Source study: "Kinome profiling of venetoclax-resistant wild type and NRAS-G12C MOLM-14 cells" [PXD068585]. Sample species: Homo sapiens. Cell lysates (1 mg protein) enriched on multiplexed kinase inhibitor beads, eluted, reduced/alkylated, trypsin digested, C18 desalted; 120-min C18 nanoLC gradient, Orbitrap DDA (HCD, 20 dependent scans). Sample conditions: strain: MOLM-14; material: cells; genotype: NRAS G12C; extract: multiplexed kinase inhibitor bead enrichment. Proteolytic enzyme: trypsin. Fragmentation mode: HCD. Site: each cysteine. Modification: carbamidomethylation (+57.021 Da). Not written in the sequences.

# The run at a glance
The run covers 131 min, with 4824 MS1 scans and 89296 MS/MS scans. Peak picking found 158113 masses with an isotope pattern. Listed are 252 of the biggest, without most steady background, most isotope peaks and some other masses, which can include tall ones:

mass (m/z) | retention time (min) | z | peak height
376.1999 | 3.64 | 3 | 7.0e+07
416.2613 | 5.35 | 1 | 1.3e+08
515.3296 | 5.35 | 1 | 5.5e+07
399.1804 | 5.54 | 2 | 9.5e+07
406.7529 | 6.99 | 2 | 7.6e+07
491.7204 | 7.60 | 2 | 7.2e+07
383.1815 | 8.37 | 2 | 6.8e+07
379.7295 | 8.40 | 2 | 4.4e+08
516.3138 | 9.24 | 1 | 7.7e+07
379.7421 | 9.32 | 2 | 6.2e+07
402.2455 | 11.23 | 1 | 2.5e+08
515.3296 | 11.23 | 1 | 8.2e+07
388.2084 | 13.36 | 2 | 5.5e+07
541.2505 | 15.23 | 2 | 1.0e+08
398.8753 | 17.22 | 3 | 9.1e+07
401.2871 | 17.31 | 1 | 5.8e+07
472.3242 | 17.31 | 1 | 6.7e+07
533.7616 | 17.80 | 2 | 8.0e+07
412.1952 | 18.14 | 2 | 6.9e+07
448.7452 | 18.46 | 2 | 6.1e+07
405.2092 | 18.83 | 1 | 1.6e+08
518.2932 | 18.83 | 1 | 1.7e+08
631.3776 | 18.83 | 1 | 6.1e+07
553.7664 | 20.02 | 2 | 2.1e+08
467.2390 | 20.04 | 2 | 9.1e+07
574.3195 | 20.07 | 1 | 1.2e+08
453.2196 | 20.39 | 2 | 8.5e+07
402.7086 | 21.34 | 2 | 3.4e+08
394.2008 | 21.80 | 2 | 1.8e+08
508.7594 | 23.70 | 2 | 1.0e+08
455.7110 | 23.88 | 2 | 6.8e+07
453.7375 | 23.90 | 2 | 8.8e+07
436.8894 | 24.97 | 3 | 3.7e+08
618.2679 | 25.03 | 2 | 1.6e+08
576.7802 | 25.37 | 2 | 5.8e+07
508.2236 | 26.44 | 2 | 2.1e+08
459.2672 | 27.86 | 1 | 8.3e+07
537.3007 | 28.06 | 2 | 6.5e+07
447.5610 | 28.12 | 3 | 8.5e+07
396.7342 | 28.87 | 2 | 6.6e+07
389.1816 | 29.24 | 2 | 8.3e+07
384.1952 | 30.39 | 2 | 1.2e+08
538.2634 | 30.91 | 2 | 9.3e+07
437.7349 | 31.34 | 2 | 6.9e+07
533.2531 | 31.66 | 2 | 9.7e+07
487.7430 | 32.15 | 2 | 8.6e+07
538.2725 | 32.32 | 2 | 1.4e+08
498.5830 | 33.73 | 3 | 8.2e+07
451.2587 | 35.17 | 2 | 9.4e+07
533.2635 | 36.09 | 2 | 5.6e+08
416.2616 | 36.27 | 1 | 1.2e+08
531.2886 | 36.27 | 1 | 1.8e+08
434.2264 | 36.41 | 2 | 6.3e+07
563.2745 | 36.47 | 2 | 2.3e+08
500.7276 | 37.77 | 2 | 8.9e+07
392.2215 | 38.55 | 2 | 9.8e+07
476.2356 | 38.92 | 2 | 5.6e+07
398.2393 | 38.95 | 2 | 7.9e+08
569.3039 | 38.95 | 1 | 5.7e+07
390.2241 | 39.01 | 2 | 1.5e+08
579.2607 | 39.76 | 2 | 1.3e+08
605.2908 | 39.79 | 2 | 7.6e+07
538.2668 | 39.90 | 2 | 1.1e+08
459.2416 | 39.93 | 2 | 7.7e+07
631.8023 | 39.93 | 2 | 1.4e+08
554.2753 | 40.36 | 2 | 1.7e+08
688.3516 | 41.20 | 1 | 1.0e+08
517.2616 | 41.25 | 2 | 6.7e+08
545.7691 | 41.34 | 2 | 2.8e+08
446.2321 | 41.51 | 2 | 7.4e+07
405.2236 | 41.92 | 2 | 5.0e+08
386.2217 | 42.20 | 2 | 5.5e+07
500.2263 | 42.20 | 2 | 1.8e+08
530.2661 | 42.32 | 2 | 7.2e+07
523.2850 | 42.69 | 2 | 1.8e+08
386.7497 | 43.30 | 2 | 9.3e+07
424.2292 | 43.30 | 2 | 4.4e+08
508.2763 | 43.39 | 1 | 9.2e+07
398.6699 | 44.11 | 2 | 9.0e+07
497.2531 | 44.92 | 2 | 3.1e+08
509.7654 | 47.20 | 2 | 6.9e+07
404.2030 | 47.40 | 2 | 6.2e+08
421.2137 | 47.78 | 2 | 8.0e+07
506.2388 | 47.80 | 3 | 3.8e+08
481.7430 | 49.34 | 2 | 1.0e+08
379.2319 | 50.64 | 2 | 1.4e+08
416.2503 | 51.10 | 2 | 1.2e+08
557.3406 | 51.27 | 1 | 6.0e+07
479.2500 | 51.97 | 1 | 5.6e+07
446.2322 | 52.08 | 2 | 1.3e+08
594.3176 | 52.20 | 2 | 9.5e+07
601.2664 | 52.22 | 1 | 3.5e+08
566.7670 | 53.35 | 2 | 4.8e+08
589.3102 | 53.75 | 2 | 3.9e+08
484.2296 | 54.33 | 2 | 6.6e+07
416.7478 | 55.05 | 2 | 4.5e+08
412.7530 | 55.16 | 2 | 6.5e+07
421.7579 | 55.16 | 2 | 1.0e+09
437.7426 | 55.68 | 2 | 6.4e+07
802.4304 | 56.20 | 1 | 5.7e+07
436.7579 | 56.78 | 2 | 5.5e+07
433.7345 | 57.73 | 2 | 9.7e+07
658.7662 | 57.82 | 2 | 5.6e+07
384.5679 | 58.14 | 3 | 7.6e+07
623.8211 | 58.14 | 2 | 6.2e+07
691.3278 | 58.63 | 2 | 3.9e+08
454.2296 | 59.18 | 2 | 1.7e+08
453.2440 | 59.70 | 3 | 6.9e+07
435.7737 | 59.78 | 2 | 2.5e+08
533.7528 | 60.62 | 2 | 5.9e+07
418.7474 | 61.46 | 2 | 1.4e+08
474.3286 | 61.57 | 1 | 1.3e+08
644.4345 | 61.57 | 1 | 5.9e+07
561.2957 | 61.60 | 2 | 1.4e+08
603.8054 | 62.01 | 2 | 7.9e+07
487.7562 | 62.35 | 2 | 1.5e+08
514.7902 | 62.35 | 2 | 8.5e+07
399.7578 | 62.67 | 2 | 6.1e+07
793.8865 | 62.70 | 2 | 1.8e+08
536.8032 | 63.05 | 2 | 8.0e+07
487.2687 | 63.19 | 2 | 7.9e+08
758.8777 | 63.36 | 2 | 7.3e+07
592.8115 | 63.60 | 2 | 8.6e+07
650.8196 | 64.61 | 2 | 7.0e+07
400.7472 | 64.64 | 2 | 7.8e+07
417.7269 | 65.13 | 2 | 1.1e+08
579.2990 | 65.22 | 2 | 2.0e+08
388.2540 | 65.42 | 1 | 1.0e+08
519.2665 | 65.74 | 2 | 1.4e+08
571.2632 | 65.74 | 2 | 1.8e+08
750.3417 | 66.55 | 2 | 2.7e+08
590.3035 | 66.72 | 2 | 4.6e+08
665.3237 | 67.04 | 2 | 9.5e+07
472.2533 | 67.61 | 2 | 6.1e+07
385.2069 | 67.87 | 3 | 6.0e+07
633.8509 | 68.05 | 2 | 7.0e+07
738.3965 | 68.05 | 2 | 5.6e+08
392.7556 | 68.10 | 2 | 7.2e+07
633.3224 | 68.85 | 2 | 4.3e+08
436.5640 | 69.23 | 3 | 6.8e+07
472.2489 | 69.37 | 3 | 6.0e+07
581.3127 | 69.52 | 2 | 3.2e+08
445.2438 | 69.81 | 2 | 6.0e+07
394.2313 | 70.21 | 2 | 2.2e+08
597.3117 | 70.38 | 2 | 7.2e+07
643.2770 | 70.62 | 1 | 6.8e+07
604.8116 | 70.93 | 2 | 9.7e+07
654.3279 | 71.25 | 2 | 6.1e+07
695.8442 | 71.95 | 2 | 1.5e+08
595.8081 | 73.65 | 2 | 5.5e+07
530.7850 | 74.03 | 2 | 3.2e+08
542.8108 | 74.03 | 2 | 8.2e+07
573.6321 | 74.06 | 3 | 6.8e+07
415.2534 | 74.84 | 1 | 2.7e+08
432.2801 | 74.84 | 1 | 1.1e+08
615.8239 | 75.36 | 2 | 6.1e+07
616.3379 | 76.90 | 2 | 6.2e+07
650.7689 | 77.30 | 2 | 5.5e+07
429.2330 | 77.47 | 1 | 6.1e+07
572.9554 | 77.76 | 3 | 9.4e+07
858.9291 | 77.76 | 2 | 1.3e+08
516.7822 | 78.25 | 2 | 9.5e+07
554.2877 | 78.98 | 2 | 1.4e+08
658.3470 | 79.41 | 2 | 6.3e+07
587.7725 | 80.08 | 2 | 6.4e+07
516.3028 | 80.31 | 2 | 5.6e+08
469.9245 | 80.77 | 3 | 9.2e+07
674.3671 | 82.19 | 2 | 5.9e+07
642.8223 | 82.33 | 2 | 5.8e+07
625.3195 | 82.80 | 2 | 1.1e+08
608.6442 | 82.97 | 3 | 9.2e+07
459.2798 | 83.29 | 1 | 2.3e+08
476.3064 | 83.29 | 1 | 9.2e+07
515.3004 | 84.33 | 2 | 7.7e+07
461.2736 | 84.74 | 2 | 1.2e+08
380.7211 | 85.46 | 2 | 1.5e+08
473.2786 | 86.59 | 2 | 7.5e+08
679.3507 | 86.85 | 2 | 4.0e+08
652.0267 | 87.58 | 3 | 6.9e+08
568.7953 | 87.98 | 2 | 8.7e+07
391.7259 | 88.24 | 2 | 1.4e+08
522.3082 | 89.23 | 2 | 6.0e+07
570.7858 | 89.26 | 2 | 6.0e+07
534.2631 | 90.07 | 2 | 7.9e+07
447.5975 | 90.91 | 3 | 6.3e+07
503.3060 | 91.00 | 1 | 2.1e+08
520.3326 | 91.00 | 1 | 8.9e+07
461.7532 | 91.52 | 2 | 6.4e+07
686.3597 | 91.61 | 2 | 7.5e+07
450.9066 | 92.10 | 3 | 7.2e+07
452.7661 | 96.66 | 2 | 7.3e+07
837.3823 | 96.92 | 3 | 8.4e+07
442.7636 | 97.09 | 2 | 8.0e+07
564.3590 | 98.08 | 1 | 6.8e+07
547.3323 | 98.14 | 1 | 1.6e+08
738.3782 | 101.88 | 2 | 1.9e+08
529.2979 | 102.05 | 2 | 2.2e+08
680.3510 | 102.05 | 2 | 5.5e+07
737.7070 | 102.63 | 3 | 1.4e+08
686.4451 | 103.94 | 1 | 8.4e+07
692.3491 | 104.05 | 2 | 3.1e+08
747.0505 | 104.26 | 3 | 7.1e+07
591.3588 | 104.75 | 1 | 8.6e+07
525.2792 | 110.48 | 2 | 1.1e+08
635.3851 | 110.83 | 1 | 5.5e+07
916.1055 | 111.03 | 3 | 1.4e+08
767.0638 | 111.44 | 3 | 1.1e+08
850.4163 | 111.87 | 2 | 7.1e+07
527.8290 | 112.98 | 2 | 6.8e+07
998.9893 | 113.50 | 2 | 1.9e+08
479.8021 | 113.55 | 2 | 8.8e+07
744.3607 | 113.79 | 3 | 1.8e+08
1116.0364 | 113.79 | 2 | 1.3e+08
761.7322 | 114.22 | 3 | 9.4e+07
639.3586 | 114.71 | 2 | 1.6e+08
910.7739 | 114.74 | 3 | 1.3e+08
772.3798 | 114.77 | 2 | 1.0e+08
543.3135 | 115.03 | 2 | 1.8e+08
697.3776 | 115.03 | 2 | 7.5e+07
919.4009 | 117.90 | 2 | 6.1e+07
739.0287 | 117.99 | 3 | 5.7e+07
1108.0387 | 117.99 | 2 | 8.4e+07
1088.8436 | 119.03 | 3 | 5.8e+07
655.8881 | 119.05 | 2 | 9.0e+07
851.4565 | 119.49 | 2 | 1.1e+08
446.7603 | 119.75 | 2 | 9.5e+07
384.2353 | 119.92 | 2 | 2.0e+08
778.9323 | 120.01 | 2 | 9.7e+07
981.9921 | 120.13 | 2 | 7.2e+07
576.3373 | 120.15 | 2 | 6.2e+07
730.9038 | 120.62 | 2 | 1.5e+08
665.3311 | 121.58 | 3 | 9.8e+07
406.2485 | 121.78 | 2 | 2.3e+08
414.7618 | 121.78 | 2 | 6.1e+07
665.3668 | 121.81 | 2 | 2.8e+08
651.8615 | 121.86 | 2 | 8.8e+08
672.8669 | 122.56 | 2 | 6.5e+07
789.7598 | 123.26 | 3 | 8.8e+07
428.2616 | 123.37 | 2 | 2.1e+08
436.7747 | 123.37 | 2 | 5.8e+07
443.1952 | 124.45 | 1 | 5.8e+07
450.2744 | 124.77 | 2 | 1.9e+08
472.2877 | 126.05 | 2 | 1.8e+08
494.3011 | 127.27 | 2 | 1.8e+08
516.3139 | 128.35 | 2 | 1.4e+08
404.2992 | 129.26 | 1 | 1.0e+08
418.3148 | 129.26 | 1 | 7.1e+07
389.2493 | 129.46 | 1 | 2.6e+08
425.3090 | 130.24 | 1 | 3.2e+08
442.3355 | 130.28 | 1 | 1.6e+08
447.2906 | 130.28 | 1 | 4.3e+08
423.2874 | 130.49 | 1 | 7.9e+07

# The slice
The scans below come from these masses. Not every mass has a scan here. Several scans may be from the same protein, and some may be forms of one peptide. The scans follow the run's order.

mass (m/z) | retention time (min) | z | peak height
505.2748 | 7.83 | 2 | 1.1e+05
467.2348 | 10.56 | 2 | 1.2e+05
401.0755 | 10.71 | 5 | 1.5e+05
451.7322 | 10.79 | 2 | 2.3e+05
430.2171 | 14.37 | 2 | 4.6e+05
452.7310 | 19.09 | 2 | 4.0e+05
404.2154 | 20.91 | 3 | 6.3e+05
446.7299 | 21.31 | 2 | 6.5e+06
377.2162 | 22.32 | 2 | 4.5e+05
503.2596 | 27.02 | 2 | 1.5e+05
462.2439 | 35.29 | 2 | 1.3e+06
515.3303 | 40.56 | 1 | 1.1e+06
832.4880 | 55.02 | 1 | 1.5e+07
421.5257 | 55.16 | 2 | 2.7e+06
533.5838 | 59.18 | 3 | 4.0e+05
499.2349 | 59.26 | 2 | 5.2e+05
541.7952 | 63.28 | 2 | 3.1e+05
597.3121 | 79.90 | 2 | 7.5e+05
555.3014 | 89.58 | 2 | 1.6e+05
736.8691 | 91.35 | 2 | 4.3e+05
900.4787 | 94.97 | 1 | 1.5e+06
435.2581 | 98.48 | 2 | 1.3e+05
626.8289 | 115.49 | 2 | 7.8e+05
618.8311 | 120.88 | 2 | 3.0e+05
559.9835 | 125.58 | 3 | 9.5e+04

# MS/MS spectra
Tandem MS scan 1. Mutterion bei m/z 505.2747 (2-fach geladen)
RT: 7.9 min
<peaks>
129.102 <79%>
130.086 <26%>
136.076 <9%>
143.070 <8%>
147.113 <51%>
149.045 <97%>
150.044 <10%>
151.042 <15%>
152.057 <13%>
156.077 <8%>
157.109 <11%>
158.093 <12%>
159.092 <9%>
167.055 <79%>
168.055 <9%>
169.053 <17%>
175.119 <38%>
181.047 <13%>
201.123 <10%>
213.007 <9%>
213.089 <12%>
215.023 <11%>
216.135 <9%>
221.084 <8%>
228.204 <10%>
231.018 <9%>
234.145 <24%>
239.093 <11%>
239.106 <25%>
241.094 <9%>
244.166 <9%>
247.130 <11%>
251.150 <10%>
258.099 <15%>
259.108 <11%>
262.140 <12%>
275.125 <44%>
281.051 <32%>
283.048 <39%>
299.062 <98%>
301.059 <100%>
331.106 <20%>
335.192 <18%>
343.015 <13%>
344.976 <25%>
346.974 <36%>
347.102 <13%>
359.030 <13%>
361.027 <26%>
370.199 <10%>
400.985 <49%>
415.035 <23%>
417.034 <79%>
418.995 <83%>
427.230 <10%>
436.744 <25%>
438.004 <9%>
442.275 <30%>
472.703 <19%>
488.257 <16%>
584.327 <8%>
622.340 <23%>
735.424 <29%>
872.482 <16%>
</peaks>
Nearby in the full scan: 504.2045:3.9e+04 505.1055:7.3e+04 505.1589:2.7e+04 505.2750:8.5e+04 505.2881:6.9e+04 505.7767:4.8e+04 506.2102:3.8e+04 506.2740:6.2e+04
Peak labels: 147.113: y1 +K; 234.145: y2 +S; 335.192: y3 +T; 622.340: y6 +STV; 735.424: y7 +L; 872.482: y8 +H; 436.744: y8^2; 275.125: b2 +HH; 129.102: y1-H2O; 130.086: y1-NH3; 216.135: y2-H2O; 370.199: b3-H2O; 247.130: a2
Putative IDs: {"HHLSTVTSK": "99%"}

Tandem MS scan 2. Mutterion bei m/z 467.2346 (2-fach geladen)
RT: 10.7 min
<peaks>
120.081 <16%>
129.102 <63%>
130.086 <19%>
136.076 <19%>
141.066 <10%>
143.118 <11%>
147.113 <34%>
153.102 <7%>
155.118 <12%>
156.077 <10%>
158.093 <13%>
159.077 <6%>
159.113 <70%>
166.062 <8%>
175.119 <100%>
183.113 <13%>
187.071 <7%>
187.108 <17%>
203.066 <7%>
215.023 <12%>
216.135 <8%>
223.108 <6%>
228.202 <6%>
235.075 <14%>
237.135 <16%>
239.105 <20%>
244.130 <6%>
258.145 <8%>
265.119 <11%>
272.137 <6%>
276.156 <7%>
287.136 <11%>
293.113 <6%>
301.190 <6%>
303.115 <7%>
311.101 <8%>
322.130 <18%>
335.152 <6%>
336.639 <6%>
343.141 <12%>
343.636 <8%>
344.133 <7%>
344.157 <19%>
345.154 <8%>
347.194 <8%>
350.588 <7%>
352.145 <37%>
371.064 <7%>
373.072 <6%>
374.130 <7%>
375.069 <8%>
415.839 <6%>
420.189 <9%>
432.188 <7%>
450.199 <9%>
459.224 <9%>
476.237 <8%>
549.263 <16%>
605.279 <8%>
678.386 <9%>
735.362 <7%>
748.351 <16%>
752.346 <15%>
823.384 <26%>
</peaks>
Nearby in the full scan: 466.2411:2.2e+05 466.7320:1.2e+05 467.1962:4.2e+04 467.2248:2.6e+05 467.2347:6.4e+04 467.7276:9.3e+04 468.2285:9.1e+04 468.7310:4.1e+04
Peak labels: 147.113: y1 +K; 276.156: y2 +E; 347.194: y3 +A; 258.145: b2 +KE; 459.224: b4 +NS; 129.102: y1-H2O; 130.086: y1-NH3
Putative IDs: {"KENSGAAEK": "75%"}

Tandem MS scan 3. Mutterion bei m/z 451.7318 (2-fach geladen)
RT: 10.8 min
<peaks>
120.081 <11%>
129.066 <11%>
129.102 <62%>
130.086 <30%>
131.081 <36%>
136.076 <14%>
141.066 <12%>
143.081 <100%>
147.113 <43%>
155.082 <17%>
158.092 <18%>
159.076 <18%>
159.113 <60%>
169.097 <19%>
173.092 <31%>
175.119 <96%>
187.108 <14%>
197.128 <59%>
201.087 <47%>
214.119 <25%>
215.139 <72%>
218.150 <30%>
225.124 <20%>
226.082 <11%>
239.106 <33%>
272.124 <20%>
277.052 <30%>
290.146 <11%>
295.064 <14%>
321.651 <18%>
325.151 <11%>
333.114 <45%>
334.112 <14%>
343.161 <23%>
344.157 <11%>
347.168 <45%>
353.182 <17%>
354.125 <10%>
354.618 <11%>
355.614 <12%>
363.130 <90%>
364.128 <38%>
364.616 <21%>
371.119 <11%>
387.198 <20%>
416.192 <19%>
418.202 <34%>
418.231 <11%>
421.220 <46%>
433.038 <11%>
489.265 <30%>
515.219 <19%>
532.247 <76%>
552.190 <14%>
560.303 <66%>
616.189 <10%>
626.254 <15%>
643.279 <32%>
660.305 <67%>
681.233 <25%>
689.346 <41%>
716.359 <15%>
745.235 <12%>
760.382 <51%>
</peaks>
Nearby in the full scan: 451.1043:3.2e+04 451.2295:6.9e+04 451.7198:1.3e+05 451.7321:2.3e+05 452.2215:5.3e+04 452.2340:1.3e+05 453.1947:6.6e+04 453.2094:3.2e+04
Peak labels: 147.113: y1 +K; 218.150: y2 +A; 418.231: y4 +AE; 489.265: y5 +A; 560.303: y6 +A; 689.346: y7 +E; 760.382: y8 +A; 143.081: b2 +AA; 214.119: b3 +A; 343.161: b4 +E; 129.102: y1-H2O; 130.086: y1-NH3; 325.151: b4-H2O; 272.124: int AAE
Putative IDs: {"AAAEAAAEAK": "99%"}

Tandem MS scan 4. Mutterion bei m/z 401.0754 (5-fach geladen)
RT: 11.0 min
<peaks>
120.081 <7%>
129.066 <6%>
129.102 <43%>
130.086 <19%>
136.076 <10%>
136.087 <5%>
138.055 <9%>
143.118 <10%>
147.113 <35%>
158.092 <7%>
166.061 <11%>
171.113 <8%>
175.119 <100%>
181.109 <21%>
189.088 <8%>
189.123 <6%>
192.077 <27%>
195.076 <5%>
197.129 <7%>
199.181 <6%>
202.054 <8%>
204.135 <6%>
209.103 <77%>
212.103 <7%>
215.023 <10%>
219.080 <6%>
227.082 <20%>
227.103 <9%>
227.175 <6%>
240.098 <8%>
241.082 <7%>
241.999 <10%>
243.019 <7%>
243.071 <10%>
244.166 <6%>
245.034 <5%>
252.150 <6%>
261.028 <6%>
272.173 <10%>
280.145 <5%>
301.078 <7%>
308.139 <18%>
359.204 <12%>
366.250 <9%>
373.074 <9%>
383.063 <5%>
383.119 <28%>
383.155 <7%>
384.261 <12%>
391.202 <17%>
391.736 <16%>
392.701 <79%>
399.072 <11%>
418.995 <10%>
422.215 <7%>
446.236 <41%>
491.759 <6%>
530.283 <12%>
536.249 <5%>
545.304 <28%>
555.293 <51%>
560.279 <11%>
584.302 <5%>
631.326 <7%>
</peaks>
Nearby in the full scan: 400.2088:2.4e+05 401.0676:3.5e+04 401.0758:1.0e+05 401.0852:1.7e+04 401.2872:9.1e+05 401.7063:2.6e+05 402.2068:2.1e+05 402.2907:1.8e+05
Peak labels: none
Putative IDs: no peptide assigned

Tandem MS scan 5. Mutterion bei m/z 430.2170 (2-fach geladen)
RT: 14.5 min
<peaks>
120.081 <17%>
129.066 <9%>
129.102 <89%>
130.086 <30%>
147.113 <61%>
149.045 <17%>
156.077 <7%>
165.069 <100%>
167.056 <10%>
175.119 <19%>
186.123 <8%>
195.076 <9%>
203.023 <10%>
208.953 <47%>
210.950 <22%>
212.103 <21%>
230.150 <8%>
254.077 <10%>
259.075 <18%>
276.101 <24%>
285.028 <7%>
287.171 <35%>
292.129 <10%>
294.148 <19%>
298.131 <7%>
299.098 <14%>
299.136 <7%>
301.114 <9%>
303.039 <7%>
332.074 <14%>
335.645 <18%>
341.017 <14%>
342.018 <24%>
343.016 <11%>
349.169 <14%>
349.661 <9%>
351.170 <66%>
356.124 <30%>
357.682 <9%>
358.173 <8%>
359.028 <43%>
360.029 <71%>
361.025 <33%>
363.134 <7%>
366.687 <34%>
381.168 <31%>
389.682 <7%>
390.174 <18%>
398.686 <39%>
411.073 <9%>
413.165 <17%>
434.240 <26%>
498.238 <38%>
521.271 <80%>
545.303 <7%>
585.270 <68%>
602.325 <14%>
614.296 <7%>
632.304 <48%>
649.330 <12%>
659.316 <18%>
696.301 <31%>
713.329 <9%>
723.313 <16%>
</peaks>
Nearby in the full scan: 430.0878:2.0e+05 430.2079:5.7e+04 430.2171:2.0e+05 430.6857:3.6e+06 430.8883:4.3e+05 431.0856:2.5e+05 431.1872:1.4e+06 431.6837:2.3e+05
Peak labels: 175.119: y1 +R; 545.303: y5; 602.325: y6 +G; 129.066: b2 +GA
Putative IDs: {"GAEGPSSVR": "90%"}
Looks chimeric with: M(ox)QSFGM(ox)K, charge 2, m/z 430.69; its peaks: 147.113: y1; 276.101: b2; 294.148: y2; 351.170: y3; 363.134: b3; 498.238: y4; 585.270: y5; 713.329: y6

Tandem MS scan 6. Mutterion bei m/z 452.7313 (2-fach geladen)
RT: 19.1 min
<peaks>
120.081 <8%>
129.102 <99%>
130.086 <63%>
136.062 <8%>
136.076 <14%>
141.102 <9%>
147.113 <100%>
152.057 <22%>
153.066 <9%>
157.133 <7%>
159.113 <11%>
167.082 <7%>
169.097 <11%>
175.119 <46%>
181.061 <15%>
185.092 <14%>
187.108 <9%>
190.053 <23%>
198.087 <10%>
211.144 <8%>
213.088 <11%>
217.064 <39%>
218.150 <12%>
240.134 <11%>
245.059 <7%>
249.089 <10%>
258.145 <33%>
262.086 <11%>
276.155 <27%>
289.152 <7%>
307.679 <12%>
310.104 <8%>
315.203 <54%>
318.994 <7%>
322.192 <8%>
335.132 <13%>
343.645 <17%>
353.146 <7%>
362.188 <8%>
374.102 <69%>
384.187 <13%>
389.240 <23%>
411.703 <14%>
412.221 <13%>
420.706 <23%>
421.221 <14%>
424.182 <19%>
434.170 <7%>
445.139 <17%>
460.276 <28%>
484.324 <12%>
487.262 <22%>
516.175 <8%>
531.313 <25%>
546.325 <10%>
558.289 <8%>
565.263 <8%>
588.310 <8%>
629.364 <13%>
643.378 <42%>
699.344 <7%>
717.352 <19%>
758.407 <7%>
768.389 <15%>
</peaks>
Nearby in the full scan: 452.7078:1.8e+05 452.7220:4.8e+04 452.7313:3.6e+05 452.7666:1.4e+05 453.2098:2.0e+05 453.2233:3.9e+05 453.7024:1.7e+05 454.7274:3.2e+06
Peak labels: 147.113: y1 +K; 546.325: y5; 643.378: y6 +P; 322.192: y6^2; 262.086: b2 +M(ox)N; 129.102: y1-H2O; 130.086: y1-NH3; 198.087: b2-CH4SO; 245.059: b2-NH3
Putative IDs: {"M(ox)NPSQALK": "90%"}

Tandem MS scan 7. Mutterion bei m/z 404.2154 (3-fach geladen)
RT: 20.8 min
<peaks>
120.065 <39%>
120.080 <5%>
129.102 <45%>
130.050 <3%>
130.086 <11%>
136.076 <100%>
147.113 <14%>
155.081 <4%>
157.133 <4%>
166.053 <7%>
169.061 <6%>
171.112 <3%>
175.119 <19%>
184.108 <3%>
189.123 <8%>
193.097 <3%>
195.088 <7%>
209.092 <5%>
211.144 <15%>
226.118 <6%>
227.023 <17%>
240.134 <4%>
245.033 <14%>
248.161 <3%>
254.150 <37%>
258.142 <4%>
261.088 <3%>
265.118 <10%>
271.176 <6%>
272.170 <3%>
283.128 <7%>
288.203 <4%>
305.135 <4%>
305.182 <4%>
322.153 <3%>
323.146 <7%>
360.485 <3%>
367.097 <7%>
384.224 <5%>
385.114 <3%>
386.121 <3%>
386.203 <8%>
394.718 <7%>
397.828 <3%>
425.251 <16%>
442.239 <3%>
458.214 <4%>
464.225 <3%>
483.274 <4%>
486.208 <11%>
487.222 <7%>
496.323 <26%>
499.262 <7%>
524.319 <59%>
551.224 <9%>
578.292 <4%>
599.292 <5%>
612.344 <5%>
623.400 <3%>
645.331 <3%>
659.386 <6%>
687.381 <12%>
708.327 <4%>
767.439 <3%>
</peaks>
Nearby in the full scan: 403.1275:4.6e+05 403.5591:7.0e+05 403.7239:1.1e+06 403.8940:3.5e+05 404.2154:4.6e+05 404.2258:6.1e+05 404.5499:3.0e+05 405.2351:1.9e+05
Peak labels: 147.113: y1 +K; 248.161: y2 +T; 305.182: y3 +G; 442.239: y4 +H; 499.262: y5 +G; 612.344: y6 +I; 195.088: b2 +HG; 323.146: b3 +Q; 486.208: b4 +Y; 599.292: b5 +L; 129.102: y1-H2O; 130.086: y1-NH3; 305.135: b3-H2O; 458.214: a4; 136.076: imm Y
Putative IDs: {"HGQYLIGHGTK": "99%"}

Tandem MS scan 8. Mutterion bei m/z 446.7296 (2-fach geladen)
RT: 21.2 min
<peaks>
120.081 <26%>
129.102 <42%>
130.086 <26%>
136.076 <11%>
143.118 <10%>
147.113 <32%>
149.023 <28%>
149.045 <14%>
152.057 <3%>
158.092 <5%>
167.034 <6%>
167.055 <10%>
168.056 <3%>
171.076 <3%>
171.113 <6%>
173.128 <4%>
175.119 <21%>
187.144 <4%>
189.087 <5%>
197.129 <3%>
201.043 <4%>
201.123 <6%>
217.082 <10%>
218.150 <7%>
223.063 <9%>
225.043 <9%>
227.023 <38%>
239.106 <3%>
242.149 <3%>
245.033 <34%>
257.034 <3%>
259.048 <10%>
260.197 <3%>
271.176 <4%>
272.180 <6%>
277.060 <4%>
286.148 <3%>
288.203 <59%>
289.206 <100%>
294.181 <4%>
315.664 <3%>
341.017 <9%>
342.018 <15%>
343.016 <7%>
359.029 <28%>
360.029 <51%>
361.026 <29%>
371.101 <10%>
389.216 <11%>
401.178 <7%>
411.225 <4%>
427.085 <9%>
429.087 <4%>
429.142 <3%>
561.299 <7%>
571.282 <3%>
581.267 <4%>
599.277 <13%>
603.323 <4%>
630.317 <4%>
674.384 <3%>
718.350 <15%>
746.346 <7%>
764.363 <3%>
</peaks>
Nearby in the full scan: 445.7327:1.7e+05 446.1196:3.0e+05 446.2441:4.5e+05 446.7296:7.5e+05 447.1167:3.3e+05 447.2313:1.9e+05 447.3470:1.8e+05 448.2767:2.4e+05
Peak labels: none
Putative IDs: unidentified

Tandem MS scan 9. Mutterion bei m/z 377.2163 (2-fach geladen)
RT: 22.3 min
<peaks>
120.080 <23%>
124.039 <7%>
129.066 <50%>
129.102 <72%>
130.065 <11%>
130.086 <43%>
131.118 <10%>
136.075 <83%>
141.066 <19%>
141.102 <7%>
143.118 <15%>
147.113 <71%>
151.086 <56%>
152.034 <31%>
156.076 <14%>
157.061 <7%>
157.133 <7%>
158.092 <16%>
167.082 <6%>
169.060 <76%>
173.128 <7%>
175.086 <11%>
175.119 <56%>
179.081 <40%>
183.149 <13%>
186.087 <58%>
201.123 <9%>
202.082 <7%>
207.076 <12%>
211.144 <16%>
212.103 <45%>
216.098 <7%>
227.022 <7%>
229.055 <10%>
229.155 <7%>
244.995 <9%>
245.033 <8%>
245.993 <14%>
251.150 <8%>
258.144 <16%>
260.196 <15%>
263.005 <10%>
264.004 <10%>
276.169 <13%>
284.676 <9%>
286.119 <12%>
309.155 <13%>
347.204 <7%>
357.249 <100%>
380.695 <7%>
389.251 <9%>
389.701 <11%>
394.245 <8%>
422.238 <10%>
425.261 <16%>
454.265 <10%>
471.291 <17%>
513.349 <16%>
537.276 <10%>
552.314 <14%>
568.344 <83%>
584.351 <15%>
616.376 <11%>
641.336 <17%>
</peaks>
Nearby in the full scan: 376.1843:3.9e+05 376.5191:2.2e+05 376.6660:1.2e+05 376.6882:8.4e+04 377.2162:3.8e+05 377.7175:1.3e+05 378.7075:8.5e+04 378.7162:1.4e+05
Peak labels: 147.113: y1 +K; 260.196: y2 +L; 357.249: y3 +P; 471.291: y4 +N; 568.344: y5 +P; 284.676: y5^2; 186.087: b2 +GQ; 129.102: y1-H2O; 130.086: y1-NH3; 454.265: y4-NH3; 169.060: b2-NH3; 158.092: a2; 309.155: int PNP; 422.238: int PNPL
Putative IDs: {"GQPNPLK": "95%"}

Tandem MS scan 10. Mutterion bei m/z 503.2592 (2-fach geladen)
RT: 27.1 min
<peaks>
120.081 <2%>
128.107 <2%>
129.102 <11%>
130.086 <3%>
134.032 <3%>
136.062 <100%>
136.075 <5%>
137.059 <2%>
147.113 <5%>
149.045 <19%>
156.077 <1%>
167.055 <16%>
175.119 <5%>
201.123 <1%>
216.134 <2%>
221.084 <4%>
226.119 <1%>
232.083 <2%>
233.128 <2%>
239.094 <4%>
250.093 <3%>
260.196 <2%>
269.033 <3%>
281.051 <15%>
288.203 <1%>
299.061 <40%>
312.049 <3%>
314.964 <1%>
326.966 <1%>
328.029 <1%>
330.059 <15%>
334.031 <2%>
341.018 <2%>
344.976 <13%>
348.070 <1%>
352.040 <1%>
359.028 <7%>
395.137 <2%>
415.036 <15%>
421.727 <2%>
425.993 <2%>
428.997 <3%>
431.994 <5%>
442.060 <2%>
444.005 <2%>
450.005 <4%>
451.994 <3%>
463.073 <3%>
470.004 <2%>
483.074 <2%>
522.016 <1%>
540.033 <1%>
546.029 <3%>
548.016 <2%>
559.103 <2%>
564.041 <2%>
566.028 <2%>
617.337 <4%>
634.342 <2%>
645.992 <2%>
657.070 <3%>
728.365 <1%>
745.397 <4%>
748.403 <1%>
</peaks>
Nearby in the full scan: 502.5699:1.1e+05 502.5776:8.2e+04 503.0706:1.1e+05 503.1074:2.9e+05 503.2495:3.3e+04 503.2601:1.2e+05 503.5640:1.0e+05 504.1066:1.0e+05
Peak labels: 175.119: y1 +R; 617.337: y6; 745.397: y7 +Q; 421.727: y8^2 +P; 728.365: y7-NH3; 233.128: a2; 136.075: imm Y
Putative IDs: {"YPQGVASQR": "90%"}

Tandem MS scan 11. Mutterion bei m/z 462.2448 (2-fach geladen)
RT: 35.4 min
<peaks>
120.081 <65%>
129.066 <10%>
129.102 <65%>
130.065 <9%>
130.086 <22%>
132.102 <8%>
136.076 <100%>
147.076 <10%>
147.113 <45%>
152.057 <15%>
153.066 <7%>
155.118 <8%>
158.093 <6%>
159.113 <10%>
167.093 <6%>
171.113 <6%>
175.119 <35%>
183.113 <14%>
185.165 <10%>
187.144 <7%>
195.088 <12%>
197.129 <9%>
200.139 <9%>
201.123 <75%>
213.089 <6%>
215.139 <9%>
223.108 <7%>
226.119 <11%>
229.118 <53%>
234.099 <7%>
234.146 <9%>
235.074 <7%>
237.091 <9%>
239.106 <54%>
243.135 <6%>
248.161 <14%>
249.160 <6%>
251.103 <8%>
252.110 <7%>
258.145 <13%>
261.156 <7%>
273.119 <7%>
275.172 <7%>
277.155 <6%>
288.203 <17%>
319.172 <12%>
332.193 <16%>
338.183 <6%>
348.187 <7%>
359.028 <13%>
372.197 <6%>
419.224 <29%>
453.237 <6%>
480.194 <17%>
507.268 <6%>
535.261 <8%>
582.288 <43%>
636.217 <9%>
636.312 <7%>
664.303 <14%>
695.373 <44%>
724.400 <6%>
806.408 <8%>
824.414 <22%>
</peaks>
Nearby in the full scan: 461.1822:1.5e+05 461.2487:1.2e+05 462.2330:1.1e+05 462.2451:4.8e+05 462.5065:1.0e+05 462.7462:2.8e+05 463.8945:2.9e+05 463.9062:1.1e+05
Peak labels: 147.113: y1 +K; 275.172: y2 +Q; 332.193: y3 +G; 419.224: y4 +S; 582.288: y5 +Y; 695.373: y6 +I; 348.187: y6^2; 824.414: y7 +E; 229.118: b2 +VE; 129.102: y1-H2O; 130.086: y1-NH3; 258.145: y2-NH3; 806.408: y7-H2O; 201.123: a2; 453.237: parent-H2O^2; 215.139: int EI-CO; 223.108: int YS-CO; 243.135: int EI; 249.160: int IY-CO; 251.103: int YS; 273.119: int SGQ; 277.155: int IY; 136.076: imm Y
Putative IDs: {"VEIYSGQK": "99%"}

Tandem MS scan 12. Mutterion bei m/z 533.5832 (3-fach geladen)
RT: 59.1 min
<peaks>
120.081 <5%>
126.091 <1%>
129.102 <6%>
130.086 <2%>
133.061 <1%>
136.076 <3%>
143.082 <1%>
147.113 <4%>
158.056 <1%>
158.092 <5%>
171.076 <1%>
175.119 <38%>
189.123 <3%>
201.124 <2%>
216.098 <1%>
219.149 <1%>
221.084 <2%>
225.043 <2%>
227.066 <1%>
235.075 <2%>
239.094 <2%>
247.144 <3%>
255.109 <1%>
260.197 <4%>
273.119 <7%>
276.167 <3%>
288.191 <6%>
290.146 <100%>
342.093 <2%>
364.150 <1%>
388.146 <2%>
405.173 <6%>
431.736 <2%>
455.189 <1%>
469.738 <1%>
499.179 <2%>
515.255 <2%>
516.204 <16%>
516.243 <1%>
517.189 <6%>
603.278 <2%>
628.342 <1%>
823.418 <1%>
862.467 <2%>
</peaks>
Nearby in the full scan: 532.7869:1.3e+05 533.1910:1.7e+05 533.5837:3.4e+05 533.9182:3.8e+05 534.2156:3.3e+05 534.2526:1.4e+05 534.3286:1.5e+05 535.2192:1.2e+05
Peak labels: 147.113: y1 +K; 260.197: y2 +L; 862.467: y7; 431.736: y7^2; 235.075: b2 +M(ox)S; 129.102: y1-H2O; 130.086: y1-NH3; 171.076: b2-CH4SO; 120.081: imm F
Putative IDs: {"M(ox)STANTDPFKDDLK": "90%"}

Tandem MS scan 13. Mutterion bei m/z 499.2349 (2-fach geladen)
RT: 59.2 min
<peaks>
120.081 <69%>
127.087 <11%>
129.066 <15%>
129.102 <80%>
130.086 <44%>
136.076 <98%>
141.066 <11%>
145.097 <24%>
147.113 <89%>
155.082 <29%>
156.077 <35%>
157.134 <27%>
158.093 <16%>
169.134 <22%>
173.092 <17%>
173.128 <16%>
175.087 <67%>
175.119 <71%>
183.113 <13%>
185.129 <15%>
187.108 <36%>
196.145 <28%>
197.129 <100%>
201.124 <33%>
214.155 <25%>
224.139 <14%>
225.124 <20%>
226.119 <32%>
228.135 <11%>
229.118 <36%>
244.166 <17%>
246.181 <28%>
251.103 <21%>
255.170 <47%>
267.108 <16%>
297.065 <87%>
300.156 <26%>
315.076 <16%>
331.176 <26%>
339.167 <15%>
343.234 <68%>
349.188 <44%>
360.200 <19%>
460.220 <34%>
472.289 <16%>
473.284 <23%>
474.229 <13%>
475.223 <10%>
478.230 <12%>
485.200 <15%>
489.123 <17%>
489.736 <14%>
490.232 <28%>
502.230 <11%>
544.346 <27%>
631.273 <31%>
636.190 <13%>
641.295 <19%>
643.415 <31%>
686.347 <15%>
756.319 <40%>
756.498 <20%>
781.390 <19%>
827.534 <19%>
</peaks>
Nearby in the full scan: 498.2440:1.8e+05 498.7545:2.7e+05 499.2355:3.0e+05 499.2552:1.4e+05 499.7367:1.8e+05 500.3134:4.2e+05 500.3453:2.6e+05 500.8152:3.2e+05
Peak labels: none
Putative IDs: unidentified

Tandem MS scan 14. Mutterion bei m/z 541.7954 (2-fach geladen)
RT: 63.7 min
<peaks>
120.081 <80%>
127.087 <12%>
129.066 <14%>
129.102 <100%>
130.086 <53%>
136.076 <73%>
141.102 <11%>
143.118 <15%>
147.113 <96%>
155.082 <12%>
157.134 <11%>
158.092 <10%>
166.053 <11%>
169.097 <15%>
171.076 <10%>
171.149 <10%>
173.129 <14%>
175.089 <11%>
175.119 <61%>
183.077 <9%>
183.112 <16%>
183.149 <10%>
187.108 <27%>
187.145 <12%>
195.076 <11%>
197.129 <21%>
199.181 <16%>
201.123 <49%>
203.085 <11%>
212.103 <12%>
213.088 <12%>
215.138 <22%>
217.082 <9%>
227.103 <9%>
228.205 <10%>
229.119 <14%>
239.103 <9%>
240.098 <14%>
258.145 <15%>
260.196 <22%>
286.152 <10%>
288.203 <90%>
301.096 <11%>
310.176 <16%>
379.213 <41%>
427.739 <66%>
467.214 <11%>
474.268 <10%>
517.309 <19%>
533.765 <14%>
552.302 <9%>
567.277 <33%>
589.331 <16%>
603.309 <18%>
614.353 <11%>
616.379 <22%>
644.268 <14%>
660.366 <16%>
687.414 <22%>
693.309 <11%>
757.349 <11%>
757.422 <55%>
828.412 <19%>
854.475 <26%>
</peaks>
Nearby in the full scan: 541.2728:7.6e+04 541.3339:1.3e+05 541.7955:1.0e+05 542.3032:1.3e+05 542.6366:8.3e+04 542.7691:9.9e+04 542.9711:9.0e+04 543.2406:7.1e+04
Peak labels: 175.119: y1 +R; 288.203: y2 +I; 589.331: y5 +VSD; 660.366: y6 +A; 757.422: y7 +P; 379.213: y7^2; 854.475: y8 +P; 427.739: y8^2; 229.119: b2 +EV; 158.092: y1-NH3; 201.123: a2; 258.145: int AVS; 567.277: int PPAVSD
Putative IDs: {"EVPPAVSDIR": "99%"}

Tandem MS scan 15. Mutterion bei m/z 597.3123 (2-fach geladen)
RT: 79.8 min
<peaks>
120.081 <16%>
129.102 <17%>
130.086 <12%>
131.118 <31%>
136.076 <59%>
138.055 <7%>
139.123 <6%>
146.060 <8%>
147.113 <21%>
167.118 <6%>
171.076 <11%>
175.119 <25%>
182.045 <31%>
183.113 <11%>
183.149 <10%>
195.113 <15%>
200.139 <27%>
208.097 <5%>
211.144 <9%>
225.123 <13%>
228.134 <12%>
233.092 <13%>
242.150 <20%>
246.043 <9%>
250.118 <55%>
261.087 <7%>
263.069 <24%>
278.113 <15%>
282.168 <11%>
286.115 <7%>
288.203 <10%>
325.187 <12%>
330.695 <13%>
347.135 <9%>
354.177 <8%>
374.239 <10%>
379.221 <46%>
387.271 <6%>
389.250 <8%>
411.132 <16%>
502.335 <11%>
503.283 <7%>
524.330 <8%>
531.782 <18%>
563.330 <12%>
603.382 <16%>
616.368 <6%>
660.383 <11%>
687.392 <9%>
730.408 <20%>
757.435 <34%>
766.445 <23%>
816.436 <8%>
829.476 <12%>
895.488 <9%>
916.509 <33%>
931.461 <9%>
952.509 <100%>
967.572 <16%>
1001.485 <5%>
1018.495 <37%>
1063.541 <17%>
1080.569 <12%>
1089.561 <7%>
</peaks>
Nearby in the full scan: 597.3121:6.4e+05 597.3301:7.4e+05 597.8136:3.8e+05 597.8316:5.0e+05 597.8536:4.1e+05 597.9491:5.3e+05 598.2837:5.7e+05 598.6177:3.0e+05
Peak labels: 147.113: y1 +K; 374.239: y3 +NL; 503.283: y4 +E; 616.368: y5 +L; 730.408: y6 +N; 829.476: y7 +V; 916.509: y8 +S; 278.113: b2 +NY; 129.102: y1-H2O; 130.086: y1-NH3; 531.782: y9-NH3^2; 261.087: b2-NH3; 347.135: b3-H2O; 250.118: a2; 136.076: imm Y
Putative IDs: {"NYSVNLENLK": "99%"}
Looks chimeric with: IQGEYTLTLR, charge 2, m/z 597.33; its peaks: 175.119: y1; 242.150: b2; 288.203: y2; 389.250: y3; 502.335: y4; 603.382: y5; 766.445: y6; 895.488: y7; 952.509: y8; 1080.569: y9

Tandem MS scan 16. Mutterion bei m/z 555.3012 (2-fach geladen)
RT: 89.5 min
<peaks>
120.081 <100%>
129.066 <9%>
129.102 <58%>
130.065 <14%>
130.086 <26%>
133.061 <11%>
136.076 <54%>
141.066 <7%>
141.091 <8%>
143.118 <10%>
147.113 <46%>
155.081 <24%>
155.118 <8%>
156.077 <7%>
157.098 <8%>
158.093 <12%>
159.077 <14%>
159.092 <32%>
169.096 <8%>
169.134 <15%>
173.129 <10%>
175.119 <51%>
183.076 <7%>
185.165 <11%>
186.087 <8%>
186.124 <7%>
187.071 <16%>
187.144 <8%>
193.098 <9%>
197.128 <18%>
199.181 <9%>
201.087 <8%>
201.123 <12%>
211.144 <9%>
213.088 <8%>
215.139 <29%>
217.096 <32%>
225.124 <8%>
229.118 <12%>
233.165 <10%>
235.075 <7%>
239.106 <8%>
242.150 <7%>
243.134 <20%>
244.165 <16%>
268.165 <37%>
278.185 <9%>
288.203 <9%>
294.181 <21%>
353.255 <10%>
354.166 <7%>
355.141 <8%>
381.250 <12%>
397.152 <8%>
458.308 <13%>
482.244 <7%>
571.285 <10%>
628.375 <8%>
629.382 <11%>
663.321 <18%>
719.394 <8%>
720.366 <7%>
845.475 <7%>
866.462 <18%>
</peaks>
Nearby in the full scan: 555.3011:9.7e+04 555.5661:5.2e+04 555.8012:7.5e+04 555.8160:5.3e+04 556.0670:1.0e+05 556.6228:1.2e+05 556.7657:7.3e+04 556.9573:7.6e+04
Peak labels: 147.113: y1 +K; 201.087: b2 +EA; 482.244: b9^2; 129.102: y1-H2O; 130.086: y1-NH3; 183.076: b2-H2O
Putative IDs: {"EAPTVTLHNK": "40%", "IEFGVDVTTK at M+1": "10%"}
The evidence is split between these peptides.

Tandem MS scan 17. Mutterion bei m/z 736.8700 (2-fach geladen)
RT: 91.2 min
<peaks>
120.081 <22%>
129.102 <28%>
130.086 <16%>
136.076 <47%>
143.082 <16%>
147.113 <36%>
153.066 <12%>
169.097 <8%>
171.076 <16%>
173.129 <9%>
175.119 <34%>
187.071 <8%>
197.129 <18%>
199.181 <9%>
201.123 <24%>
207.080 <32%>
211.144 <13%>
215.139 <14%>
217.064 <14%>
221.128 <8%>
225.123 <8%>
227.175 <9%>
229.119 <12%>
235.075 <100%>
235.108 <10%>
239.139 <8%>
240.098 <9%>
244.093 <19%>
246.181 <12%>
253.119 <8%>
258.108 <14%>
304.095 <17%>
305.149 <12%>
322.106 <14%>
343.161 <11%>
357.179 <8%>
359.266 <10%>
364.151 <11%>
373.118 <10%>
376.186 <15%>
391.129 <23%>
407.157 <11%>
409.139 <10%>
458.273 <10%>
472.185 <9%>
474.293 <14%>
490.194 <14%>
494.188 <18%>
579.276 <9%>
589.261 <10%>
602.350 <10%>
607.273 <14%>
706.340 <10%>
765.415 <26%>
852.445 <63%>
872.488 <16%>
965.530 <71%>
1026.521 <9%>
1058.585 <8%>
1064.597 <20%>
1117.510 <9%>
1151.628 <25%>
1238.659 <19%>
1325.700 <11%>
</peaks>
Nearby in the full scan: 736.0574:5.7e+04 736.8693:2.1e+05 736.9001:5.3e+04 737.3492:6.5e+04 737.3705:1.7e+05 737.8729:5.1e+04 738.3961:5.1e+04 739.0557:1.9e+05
Peak labels: 147.113: y1 +K; 246.181: y2 +V; 359.266: y3 +L; 474.293: y4 +D; 602.350: y5 +Q; 765.415: y6 +Y; 852.445: y7 +S; 965.530: y8 +I; 1064.597: y9 +V; 1151.628: y10 +S; 1238.659: y11 +S; 1325.700: y12 +S; 235.075: b2 +M(ox)S; 322.106: b3 +S; 409.139: b4 +S; 129.102: y1-H2O; 130.086: y1-NH3; 171.076: b2-CH4SO; 217.064: b2-H2O; 258.108: b3-CH4SO; 304.095: b3-H2O; 391.129: b4-H2O; 490.194: b5-H2O; 207.080: a2; 173.129: int IS-CO; 201.123: int IS; 229.119: int DL; 244.093: int QD; 357.179: int QDL; 407.157: int YQD; 494.188: int SYQD; 136.076: imm Y
Putative IDs: {"M(ox)SSSVISYQDLVK": "99%"}

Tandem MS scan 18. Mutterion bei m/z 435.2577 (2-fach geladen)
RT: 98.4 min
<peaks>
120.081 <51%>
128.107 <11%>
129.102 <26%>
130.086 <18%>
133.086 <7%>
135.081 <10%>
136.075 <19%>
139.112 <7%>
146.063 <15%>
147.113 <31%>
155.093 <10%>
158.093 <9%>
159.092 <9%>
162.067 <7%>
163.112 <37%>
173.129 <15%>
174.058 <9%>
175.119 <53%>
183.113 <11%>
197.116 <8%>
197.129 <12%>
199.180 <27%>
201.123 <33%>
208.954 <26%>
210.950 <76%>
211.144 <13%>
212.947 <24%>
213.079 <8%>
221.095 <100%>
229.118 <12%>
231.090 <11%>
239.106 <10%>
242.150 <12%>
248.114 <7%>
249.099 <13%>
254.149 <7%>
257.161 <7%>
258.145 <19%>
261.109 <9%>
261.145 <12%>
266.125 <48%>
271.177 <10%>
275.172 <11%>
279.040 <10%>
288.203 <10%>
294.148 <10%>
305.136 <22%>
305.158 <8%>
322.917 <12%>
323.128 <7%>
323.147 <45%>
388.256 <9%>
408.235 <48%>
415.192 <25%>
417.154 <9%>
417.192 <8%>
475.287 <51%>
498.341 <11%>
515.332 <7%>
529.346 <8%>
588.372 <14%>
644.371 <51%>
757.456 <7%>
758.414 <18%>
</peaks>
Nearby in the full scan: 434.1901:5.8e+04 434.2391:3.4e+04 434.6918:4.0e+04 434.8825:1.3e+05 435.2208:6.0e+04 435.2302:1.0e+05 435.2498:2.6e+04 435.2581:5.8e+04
Peak labels: 147.113: y1 +K; 275.172: y2 +Q; 388.256: y3 +L; 475.287: y4 +S; 588.372: y5 +L; 129.102: y1-H2O; 130.086: y1-NH3; 257.161: y2-H2O; 258.145: y2-NH3; 254.149: a3
Putative IDs: {"(pyro)-QGLLSLQK": "90%"}

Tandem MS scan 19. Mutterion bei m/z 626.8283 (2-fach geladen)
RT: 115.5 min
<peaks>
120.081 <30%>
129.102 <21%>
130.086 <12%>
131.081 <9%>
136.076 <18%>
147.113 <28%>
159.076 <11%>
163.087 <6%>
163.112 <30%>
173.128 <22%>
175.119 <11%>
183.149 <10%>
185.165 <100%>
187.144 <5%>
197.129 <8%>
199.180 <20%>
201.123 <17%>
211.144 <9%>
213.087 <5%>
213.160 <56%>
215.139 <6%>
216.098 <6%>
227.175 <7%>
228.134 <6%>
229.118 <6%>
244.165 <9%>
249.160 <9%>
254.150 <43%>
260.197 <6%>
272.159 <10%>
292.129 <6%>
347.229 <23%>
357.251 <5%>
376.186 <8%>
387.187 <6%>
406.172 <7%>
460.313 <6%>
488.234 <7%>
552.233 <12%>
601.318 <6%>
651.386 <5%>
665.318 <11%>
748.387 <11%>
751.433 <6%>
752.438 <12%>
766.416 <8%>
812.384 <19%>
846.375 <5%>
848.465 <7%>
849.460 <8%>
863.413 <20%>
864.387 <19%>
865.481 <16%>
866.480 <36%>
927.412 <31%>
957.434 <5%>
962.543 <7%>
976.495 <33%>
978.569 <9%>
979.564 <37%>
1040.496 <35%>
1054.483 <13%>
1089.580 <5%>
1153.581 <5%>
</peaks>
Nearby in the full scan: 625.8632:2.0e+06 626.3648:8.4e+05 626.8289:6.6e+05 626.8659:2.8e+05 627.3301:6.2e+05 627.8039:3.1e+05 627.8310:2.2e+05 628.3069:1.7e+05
Peak labels: 147.113: y1 +K; 552.233: y4 +M(ox)EE; 665.318: y5 +L; 812.384: y6 +F; 927.412: y7 +D; 1040.496: y8 +L; 1153.581: y9 +L; 213.160: b2 +VL; 848.465: b7; 129.102: y1-H2O; 130.086: y1-NH3; 387.187: y3-H2O; 488.234: y4-CH4SO; 601.318: y5-CH4SO; 748.387: y6-CH4SO; 863.413: y7-CH4SO; 976.495: y8-CH4SO; 1089.580: y9-CH4SO; 185.165: a2; 376.186: int LDF; 120.081: imm F
Putative IDs: {"VLLDFLM(ox)EEK": "99%"}

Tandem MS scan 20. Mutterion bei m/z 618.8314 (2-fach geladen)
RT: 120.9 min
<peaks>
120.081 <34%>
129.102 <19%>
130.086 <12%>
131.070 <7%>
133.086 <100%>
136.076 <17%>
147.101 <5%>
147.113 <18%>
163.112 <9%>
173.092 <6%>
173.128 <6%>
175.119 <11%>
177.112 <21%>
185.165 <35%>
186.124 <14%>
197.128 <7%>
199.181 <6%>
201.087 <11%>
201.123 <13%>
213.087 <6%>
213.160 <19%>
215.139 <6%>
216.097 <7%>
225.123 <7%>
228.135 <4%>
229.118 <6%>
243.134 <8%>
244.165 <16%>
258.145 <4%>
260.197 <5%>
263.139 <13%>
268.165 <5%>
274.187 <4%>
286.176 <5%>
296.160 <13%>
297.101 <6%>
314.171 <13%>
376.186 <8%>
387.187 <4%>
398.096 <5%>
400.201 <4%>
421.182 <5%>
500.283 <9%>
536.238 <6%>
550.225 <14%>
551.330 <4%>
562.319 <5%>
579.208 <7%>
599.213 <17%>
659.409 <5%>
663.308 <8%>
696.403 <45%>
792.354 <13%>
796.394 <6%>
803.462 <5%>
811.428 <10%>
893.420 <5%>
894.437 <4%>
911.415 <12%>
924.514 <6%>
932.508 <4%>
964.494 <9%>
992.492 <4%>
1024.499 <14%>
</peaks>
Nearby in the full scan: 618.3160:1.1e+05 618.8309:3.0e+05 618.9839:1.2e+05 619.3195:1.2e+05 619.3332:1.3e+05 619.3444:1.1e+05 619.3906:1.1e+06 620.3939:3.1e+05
Relative to scan 19, this peptide measures about 15.99 Da lighter. Shared peaks include that scan's b2 and y1. Shifted by that mass: scan 19's y4 to 536.238, y6 to 796.394, y7 to 911.415, y8 to 1024.499.
Peak labels: 147.113: y1 +K; 536.238: y4 +MEE; 796.394: y6 +FL; 911.415: y7 +D; 1024.499: y8 +L; 213.160: b2 +VL; 129.102: y1-H2O; 130.086: y1-NH3; 258.145: y2-H2O; 387.187: y3-H2O; 185.165: a2; 376.186: int LDF; 120.081: imm F
Putative IDs: {"VLLDFLMEEK": "99%"}

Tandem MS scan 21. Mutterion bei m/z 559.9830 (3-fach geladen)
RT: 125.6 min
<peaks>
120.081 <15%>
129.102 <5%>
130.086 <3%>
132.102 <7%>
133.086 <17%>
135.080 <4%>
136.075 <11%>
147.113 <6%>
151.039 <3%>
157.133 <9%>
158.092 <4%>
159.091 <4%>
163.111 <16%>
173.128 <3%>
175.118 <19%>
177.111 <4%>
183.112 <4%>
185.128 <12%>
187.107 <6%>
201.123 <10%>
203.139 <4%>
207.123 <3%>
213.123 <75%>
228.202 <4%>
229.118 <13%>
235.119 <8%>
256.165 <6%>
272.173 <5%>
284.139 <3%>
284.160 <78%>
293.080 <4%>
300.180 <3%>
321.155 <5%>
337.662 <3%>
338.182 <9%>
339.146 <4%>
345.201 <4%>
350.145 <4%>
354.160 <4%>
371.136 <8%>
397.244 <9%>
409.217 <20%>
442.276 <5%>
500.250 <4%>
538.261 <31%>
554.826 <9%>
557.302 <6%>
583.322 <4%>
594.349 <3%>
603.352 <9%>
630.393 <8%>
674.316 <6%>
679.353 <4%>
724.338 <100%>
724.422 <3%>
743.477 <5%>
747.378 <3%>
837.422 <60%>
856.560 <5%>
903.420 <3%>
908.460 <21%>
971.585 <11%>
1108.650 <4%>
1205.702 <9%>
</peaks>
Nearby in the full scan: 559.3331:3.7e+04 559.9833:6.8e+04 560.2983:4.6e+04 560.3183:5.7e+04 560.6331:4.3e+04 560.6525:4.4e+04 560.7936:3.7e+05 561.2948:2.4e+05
Peak labels: 175.118: y1 +R; 630.393: y5; 743.477: y6 +I; 856.560: y7 +L; 971.585: y8 +D; 1108.650: y9 +H; 554.826: y9^2; 1205.702: y10 +P; 603.352: y10^2; 229.118: b2 +ID; 158.092: y1-NH3; 594.349: y10-H2O^2; 201.123: a2
Putative IDs: {"IDLMPHDLITQLLR": "90%"}

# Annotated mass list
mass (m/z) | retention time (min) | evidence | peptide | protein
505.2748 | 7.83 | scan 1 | HHLSTVTSK | ZWILCH
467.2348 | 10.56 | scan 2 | KENSGAAEK (uncertain) | IGF2BP2, if the peptide is right
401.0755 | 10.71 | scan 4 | unlabelled | -
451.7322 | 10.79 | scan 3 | AAAEAAAEAK | MAGED2
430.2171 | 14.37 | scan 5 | GAEGPSSVR | EPHB4
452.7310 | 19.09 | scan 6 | M(ox)NPSQALK | INTS2
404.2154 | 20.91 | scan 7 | HGQYLIGHGTK | EPHB4
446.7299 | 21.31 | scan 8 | unlabelled | -
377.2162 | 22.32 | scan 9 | GQPNPLK | ZWILCH
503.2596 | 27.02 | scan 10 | YPQGVASQR | IGF2BP2
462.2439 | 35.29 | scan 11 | VEIYSGQK | ZWILCH
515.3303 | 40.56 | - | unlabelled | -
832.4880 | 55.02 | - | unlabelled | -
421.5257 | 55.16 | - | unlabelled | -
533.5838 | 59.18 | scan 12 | M(ox)STANTDPFKDDLK | TUBGCP2
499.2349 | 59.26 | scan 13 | unlabelled | -
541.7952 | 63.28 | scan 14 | EVPPAVSDIR | EPHB4
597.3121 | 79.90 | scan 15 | NYSVNLENLK | ZWILCH
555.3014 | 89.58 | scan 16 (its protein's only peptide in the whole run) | EAPTVTLHNK (only a guess) | BPIFB3, if the peptide is right (rests on one peptide)
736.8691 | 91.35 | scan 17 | M(ox)SSSVISYQDLVK | ZWILCH
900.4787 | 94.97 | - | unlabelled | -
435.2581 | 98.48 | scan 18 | (pyro)-QGLLSLQK | TUBGCP2
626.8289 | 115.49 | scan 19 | VLLDFLM(ox)EEK | TUBGCP2
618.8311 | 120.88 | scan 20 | VLLDFLMEEK | TUBGCP2
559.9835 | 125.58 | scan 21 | IDLMPHDLITQLLR | TUBGCP2

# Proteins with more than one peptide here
- Scans 1, 9, 11, 15 and 17: 5 peptides of Protein zwilch homolog (ZWILCH, Q9H900). These scans cover residues 46-52, 177-186, 193-201, 356-368 and 533-540 of its 591 residues.
- Scans 5, 7 and 14: 3 peptides of Ephrin type-B receptor 4 (EPHB4, P54760). These scans cover residues 432-441, 475-483 and 578-588 of its 987 residues.
- Scans 12, 18, 19, 20 and 21: 4 peptides of Gamma-tubulin complex component 2 (TUBGCP2, Q9BSJ2). These scans cover residues 316-323, 498-507 and 561-588 of its 902 residues.